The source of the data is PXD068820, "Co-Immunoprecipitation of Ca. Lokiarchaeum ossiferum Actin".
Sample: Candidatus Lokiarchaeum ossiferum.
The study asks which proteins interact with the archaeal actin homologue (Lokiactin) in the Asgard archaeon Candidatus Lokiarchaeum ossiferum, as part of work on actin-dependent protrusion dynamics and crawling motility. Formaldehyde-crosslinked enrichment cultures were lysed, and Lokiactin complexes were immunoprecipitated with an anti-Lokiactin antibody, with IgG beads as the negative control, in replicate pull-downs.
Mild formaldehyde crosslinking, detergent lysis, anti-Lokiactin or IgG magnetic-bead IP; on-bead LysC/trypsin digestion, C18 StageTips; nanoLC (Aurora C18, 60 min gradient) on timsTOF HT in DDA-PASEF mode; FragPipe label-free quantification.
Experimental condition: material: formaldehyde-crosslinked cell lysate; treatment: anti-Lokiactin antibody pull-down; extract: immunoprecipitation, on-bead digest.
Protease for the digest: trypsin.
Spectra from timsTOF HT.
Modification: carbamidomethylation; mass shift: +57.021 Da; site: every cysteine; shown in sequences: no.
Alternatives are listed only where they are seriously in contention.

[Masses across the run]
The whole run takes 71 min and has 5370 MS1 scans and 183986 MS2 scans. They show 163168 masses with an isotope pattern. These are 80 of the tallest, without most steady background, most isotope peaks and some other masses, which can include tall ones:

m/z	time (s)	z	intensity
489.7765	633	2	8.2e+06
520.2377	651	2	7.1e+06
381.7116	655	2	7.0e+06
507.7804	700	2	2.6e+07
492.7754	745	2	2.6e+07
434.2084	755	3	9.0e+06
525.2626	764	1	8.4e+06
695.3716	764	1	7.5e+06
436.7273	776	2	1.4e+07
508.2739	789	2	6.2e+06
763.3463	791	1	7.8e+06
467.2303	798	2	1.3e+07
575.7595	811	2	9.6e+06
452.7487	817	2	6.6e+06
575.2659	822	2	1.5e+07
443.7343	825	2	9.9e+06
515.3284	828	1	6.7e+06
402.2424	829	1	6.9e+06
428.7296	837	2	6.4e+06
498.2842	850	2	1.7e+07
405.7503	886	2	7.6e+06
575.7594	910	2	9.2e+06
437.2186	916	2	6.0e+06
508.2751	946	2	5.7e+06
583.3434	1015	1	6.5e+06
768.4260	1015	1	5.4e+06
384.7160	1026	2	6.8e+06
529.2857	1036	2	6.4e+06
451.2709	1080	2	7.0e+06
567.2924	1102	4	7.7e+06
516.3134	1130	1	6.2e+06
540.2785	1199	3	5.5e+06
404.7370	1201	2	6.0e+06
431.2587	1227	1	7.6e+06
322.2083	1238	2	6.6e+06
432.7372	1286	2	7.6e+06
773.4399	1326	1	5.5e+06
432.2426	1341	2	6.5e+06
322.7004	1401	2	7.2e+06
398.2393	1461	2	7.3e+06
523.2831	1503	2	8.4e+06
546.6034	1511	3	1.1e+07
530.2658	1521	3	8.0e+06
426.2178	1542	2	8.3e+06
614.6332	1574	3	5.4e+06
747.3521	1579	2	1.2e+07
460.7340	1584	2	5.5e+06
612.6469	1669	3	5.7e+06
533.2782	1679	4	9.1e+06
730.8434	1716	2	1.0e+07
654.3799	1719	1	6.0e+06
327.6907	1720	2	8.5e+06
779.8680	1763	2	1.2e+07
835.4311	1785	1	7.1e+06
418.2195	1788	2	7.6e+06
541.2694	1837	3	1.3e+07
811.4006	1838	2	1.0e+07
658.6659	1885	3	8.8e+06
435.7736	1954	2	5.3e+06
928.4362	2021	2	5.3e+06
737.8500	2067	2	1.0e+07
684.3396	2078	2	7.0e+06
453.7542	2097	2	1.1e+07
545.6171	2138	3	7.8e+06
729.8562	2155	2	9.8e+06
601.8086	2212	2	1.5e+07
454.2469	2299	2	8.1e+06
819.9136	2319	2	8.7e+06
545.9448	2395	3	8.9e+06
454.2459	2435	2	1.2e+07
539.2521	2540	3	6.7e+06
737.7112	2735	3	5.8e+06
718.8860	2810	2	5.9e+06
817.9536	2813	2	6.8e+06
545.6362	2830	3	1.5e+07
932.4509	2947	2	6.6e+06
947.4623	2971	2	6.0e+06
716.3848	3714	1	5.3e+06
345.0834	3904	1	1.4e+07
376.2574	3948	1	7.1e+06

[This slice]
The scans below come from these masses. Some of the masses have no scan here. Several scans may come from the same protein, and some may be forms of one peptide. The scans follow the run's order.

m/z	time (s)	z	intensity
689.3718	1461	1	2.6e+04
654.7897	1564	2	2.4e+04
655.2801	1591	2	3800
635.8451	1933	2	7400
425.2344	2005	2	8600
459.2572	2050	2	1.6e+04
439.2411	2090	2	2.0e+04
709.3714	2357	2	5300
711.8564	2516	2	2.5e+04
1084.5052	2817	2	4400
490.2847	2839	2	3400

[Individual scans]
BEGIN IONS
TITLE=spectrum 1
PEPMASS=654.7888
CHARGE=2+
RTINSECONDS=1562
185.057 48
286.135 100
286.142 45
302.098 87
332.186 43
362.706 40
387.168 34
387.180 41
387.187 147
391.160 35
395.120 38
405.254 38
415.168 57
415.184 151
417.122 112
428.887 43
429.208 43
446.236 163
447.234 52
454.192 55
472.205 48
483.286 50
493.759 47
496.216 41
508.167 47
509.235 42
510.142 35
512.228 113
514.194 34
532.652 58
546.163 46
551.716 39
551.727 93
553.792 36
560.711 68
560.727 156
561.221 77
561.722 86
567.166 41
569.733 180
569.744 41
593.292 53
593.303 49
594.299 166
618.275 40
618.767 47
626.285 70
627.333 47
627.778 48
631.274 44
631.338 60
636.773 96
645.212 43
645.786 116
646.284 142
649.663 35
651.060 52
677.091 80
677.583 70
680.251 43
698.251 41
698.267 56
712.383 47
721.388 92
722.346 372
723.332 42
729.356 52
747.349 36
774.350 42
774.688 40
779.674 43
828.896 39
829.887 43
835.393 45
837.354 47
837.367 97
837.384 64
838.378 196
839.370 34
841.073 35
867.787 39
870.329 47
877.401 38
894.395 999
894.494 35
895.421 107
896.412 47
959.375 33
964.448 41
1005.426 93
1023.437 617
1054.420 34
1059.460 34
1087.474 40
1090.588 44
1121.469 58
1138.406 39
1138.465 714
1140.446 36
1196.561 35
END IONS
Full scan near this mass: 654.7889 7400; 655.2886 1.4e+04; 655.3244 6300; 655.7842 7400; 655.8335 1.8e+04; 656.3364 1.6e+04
ID: GIDEGDEFNGGAK
Est. probability: 0.99
From: Gelsolin-like domain-containing protein (NEF87_002567, A0ABY6HV93)
Peak annotations:
- 446.236: y5
- 593.303: y6
- 722.346: y7
- 837.367: y8
- 894.395: y9
- 1023.437: y10
- 512.228: y10^2
- 1138.465: y11
- 569.733: y11^2
- 626.285: y12^2
- 286.142: b3
- 415.184: b4
- 472.205: b5
- 429.208: y5-17
- 1005.426: y10-18
- 560.727: y11-18^2
- 561.221: y11-17^2
- 454.192: b5-18
- 698.267: b7-18
- 959.375: b9-18
- 387.187: a4
- 645.786: parent-18^2
- 646.284: parent-17^2
- 302.098: int(DEG)
- 391.160: int(EFN)
- 417.122: int(DEGD)
- 561.722: y11-17^2 M+1

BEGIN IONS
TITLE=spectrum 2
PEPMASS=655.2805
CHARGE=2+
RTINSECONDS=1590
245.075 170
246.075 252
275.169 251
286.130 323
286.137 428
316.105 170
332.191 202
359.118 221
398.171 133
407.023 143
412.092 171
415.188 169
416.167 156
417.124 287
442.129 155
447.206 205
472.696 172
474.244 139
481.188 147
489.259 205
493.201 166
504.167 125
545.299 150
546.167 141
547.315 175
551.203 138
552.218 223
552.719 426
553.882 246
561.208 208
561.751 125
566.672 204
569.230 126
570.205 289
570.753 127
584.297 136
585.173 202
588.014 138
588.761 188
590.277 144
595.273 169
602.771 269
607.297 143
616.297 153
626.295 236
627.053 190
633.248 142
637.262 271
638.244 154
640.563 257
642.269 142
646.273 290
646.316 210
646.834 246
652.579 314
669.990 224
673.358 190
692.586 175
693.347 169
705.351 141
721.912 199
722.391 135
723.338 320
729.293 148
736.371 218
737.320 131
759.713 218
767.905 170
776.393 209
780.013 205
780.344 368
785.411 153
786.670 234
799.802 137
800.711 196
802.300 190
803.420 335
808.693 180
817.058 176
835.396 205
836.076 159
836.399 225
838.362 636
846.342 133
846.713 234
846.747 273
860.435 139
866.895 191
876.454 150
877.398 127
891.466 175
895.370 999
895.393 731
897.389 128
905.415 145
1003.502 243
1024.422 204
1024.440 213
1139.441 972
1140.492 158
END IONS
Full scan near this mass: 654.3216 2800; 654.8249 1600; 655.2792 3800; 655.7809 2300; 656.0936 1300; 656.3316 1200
Compared with scan 1, this peptide measures about 0.98 Da heavier. Recurring here: that scan's b3 and b4. Shifted by that mass: that scan's y7 to 723.338, y8 to 838.362, y9 to 895.370, y10 to 1024.422, y11 to 1139.441.
ID: GIDEGDEFN(deam)GGAK
Est. probability: 0.95
From: Gelsolin-like domain-containing protein (NEF87_002567, A0ABY6HV93)
Peak annotations:
- 275.169: y3
- 332.191: y4
- 723.338: y7
- 838.362: y8
- 895.370: y9
- 1024.422: y10
- 1139.441: y11
- 286.137: b3
- 415.188: b4
- 569.230: b6-18
- 646.273: parent-18^2
- 417.124: int(DEGD)

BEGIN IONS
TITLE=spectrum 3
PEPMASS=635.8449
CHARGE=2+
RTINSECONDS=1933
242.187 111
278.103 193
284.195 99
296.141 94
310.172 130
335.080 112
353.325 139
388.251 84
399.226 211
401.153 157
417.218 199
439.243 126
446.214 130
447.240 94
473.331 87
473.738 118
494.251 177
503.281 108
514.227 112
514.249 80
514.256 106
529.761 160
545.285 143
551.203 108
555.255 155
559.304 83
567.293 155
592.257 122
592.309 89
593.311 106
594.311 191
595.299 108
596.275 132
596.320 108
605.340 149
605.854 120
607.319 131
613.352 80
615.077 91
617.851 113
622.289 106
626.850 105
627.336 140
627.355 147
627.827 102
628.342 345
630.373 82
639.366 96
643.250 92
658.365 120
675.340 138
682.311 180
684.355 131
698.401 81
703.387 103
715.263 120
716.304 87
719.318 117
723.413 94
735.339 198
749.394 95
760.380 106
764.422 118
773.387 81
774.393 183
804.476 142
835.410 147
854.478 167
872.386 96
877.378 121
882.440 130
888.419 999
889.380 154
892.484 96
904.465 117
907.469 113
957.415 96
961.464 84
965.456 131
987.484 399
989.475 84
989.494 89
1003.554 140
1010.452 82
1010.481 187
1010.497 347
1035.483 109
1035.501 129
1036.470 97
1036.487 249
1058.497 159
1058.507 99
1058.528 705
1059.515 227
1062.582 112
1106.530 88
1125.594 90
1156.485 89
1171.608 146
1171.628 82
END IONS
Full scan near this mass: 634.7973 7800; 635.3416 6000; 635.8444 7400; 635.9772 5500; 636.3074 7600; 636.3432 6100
ID: VLAVDDIQNQR
Est. probability: 0.99
From: Protein-glutamate methylesterase/protein-glutamine glutaminase (NEF87_000977, A0ABY6HQL8)
Peak annotations:
- 417.218: y3
- 545.285: y4
- 658.365: y5
- 773.387: y6
- 888.419: y7
- 987.484: y8
- 494.251: y8^2
- 1058.528: y9
- 529.761: y9^2
- 1171.608: y10
- 284.195: b3
- 854.478: b8
- 595.299: b6-18
- 627.336: parent-17^2
- 399.226: int(LAVD)

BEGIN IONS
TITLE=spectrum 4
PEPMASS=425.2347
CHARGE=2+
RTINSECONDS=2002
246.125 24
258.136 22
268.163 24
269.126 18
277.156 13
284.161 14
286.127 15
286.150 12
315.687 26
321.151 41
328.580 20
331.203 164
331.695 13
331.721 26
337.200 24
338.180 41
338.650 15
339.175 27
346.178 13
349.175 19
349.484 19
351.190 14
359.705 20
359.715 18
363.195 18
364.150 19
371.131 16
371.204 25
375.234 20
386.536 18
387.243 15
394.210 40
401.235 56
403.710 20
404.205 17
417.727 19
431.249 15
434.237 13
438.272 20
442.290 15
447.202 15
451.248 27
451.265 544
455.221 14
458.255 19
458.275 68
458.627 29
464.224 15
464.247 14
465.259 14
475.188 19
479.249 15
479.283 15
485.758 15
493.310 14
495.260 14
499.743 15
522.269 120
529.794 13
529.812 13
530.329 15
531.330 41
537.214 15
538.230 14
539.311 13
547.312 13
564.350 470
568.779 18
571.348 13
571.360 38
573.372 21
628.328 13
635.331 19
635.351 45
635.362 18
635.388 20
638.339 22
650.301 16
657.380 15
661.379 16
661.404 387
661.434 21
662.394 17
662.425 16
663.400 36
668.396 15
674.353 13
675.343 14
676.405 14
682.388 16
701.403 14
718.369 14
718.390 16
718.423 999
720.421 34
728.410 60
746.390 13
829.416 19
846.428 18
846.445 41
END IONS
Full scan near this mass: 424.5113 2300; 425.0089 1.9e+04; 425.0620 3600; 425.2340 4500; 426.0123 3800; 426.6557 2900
ID: MGPIIYR
Est. probability: 0.99
From: Gelsolin-like domain-containing protein (NEF87_002567, A0ABY6HV93)
Peak annotations:
- 338.180: y2
- 451.265: y3
- 564.350: y4
- 661.404: y5
- 331.203: y5^2
- 718.423: y6
- 359.715: y6^2
- 675.343: b6
- 321.151: y2-17
- 434.237: y3-17
- 701.403: y6-17
- 268.163: int(GPI)
- 277.156: int(IY)

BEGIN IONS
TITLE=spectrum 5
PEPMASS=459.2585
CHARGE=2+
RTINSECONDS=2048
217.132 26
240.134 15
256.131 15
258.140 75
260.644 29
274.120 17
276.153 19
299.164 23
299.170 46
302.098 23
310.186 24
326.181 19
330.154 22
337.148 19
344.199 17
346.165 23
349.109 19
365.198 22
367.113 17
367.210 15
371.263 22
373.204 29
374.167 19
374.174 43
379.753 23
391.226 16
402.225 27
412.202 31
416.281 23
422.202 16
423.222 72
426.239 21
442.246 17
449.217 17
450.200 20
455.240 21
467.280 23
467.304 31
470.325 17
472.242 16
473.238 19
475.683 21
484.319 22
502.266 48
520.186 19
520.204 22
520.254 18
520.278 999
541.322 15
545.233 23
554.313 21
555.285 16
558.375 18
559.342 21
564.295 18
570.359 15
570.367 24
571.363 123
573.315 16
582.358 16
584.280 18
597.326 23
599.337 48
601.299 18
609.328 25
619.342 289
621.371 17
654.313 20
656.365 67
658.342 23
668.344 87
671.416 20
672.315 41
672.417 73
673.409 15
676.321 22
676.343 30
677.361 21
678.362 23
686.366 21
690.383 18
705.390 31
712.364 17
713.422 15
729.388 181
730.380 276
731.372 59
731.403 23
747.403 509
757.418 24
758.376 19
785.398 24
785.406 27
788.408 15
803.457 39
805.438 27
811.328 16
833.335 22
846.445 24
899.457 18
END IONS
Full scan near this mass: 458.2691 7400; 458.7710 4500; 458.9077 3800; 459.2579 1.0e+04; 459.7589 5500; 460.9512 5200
ID: AVQVPFEK
Est. probability: 0.98
From: Gelsolin-like domain-containing protein (NEF87_002567, A0ABY6HV93)
Peak annotations:
- 276.153: y2
- 423.222: y3
- 520.278: y4
- 260.644: y4^2
- 619.342: y5
- 747.403: y6
- 299.170: b3
- 258.140: y2-18
- 502.266: y4-18
- 729.388: y6-18
- 730.380: y6-17
- 365.198: y6-18^2
- 374.167: int(PFE)
- 473.238: int(VPFE)

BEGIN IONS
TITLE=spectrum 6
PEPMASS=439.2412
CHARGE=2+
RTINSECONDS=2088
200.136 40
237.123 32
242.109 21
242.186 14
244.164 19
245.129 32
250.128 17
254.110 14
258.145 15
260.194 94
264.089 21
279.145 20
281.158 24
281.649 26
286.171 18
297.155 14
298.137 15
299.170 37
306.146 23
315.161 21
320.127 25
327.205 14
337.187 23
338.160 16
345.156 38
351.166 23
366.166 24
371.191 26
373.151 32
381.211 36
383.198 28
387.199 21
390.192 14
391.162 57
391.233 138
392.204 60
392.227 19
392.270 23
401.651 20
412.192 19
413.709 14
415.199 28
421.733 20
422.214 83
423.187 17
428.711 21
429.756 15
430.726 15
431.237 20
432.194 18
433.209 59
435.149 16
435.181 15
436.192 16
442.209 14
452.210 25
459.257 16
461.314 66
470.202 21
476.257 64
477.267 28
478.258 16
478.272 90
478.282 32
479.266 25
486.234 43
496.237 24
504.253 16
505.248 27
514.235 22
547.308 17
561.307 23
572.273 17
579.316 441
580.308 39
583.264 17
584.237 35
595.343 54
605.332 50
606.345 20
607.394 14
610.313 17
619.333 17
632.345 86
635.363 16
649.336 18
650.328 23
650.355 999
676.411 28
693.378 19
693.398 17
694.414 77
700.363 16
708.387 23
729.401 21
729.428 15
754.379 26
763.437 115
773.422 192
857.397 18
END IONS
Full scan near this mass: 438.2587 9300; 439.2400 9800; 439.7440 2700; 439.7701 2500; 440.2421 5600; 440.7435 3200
ID: NLATSMLK
Est. probability: 0.99
From: Gelsolin-like domain-containing protein (NEF87_002567, A0ABY6HV93)
Peak annotations:
- 260.194: y2
- 391.233: y3
- 478.272: y4
- 579.316: y5
- 650.355: y6
- 763.437: y7
- 299.170: b3
- 242.186: y2-18
- 561.307: y5-18
- 281.649: y5-17^2
- 632.345: y6-18
- 281.158: b3-18
- 383.198: b4-17
- 200.136: a2
- 430.726: parent-17^2
- 320.127: int(TSM)
- 391.162: int(ATSM)
- 433.209: int(TSML)

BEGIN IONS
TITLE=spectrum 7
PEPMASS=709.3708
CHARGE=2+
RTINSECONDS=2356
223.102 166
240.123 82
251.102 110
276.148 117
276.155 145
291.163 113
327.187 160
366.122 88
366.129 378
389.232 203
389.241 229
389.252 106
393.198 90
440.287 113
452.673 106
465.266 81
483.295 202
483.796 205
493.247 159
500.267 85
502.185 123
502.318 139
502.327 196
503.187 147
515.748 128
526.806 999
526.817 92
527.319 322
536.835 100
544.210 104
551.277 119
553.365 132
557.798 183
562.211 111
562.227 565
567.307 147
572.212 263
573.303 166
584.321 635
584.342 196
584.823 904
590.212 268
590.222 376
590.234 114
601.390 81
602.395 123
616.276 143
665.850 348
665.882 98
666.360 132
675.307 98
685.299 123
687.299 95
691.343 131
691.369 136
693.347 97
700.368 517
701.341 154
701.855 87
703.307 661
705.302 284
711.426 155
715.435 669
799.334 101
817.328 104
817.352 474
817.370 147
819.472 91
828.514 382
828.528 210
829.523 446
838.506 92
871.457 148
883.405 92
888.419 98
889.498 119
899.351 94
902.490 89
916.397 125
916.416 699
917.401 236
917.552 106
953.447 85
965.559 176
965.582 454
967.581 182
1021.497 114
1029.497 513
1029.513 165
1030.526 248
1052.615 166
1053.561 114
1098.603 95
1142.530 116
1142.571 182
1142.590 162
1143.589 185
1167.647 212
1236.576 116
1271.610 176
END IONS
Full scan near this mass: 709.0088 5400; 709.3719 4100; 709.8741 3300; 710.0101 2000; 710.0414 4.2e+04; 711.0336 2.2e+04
ID: SYDSHLNVLLEK
Est. probability: 0.99
From: SnRNP Sm-like protein (NEF87_001883, A0ABY6HQ02)
Peak annotations:
- 276.155: y2
- 389.241: y3
- 502.327: y4
- 601.390: y5
- 715.435: y6
- 828.514: y7
- 965.582: y8
- 483.295: y8^2
- 1052.615: y9
- 526.806: y9^2
- 1167.647: y10
- 584.321: y10^2
- 665.850: y11^2
- 251.102: b2
- 366.129: b3
- 590.222: b5
- 703.307: b6
- 817.352: b7
- 916.416: b8
- 1029.497: b9
- 1142.590: b10
- 1271.610: b11
- 572.212: b5-18
- 685.299: b6-18
- 799.334: b7-18
- 562.227: a5
- 675.307: a6
- 888.419: a8
- 700.368: parent-18^2
- 440.287: int(LNVL)
- 503.187: int(YDSH)
- 483.796: y8^2 M+1
- 584.823: y10^2 M+1
- 1143.589: b10 M+1

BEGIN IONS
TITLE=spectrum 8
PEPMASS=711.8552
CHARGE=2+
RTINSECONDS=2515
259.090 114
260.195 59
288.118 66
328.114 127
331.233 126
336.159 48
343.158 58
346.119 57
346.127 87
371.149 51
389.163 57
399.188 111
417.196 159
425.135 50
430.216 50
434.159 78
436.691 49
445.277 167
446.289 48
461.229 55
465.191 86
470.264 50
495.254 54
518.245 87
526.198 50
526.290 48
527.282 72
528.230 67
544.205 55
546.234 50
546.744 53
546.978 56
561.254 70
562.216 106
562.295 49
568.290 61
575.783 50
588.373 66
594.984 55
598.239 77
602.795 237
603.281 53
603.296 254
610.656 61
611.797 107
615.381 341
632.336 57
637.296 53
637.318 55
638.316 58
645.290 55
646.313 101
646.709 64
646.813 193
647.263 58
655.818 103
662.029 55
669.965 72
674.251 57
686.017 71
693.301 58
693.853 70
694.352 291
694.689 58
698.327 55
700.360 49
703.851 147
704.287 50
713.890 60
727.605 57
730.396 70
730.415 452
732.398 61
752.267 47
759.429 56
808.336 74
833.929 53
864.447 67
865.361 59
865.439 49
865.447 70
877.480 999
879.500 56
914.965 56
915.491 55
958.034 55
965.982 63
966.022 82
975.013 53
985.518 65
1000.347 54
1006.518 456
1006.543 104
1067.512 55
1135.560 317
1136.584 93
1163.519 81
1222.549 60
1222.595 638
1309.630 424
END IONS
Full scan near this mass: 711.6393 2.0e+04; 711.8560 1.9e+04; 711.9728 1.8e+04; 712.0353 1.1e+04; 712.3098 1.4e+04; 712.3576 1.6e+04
ID: ISSEEFDGINAIK
Est. probability: 0.99
From: Gelsolin-like domain-containing protein (NEF87_002567, A0ABY6HV93)
Peak annotations:
- 260.195: y2
- 331.233: y3
- 445.277: y4
- 615.381: y6
- 730.415: y7
- 877.480: y8
- 1006.518: y9
- 1135.560: y10
- 568.290: y10^2
- 1222.595: y11
- 611.797: y11^2
- 1309.630: y12
- 417.196: b4
- 546.234: b5
- 693.301: b6
- 808.336: b7
- 865.361: b8
- 1163.519: b11
- 495.254: y9-17^2
- 602.795: y11-18^2
- 603.281: y11-17^2
- 646.313: y12-18^2
- 646.813: y12-17^2
- 399.188: b4-18
- 528.230: b5-18
- 518.245: a5
- 259.090: int(EE)
- 603.296: y11-18^2 M+1

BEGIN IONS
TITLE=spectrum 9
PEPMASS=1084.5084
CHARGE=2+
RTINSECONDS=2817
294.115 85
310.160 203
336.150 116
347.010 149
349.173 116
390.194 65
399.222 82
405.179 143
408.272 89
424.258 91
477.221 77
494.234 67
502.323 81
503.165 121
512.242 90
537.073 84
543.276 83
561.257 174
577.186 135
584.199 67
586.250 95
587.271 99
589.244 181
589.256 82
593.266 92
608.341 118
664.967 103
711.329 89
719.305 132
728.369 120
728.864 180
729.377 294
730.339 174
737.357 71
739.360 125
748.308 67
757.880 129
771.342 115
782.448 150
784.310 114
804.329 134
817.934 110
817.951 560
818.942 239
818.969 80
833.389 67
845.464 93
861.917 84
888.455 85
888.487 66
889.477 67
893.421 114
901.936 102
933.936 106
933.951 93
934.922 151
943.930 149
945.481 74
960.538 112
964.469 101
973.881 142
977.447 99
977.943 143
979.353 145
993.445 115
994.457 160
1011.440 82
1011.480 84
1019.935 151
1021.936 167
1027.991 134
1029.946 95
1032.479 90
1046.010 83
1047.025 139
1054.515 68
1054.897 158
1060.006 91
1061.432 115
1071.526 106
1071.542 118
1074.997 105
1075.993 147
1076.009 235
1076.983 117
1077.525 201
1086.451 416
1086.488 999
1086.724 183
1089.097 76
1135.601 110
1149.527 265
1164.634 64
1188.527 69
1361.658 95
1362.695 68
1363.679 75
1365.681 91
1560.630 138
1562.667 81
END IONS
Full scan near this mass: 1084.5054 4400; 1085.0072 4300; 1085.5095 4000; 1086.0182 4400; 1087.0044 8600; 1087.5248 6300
ID: DVSTGEFAWESDHVNALYK
Est. probability: 0.50
Competing matches: other, 0.50
From: Gelsolin-like domain-containing protein (NEF87_002567, A0ABY6HV93), if the peptide is right
Peak annotations:
- 608.341: y5
- 1361.658: y11
- 933.936: y16^2
- 977.447: y17^2
- 589.244: b6
- 993.445: b9
- 1560.630: b14
- 1011.440: b18^2
- 1075.993: parent-17^2
- 977.943: y17^2 M+1

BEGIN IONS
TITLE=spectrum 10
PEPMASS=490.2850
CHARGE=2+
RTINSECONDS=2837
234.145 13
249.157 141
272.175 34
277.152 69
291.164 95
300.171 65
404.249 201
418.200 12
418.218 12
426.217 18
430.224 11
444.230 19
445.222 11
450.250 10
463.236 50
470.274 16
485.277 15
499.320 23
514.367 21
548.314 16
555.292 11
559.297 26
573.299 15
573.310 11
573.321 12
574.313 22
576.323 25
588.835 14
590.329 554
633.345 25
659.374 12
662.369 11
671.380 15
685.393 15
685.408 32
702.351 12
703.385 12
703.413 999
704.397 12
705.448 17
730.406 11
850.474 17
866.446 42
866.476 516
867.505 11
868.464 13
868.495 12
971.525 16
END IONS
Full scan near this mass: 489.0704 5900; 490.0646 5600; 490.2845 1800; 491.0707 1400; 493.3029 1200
ID: IYIWLGSK
Est. probability: 0.99
From: Gelsolin-like domain-containing protein (NEF87_002567, A0ABY6HV93)
Peak annotations:
- 234.145: y2
- 291.164: y3
- 404.249: y4
- 590.329: y5
- 703.413: y6
- 866.476: y7
- 277.152: b2
- 576.323: b4
- 573.299: y5-17
- 685.408: y6-18
- 249.157: a2
- 272.175: int(IW-28)
- 300.171: int(IW)
- 463.236: int(YIW)
- 470.274: int(IWLG)

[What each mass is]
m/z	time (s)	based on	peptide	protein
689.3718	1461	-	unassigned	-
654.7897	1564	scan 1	GIDEGDEFNGGAK	Gelsolin-like domain-containing protein (A0ABY6HV93)
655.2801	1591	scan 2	GIDEGDEFN(deam)GGAK	Gelsolin-like domain-containing protein (A0ABY6HV93)
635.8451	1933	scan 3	VLAVDDIQNQR	Protein-glutamate methylesterase/protein-glutamine glutaminase (A0ABY6HQL8)
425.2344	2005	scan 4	MGPIIYR	Gelsolin-like domain-containing protein (A0ABY6HV93)
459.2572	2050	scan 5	AVQVPFEK	Gelsolin-like domain-containing protein (A0ABY6HV93)
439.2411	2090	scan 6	NLATSMLK	Gelsolin-like domain-containing protein (A0ABY6HV93)
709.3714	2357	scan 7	SYDSHLNVLLEK	SnRNP Sm-like protein (A0ABY6HQ02)
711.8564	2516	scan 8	ISSEEFDGINAIK	Gelsolin-like domain-containing protein (A0ABY6HV93)
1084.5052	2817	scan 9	DVSTGEFAWESDHVNALYK (uncertain)	Gelsolin-like domain-containing protein (A0ABY6HV93), if the peptide is right
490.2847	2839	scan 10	IYIWLGSK	Gelsolin-like domain-containing protein (A0ABY6HV93)

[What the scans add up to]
- Scans 1, 2, 4, 5, 6, 8 and 10: 6 peptides of Gelsolin-like domain-containing protein (NEF87_002567, A0ABY6HV93). These scans cover residues 1-7, 37-44, 59-71, 97-104 and 124-144 of its 269 residues. Scan 9 may belong here too.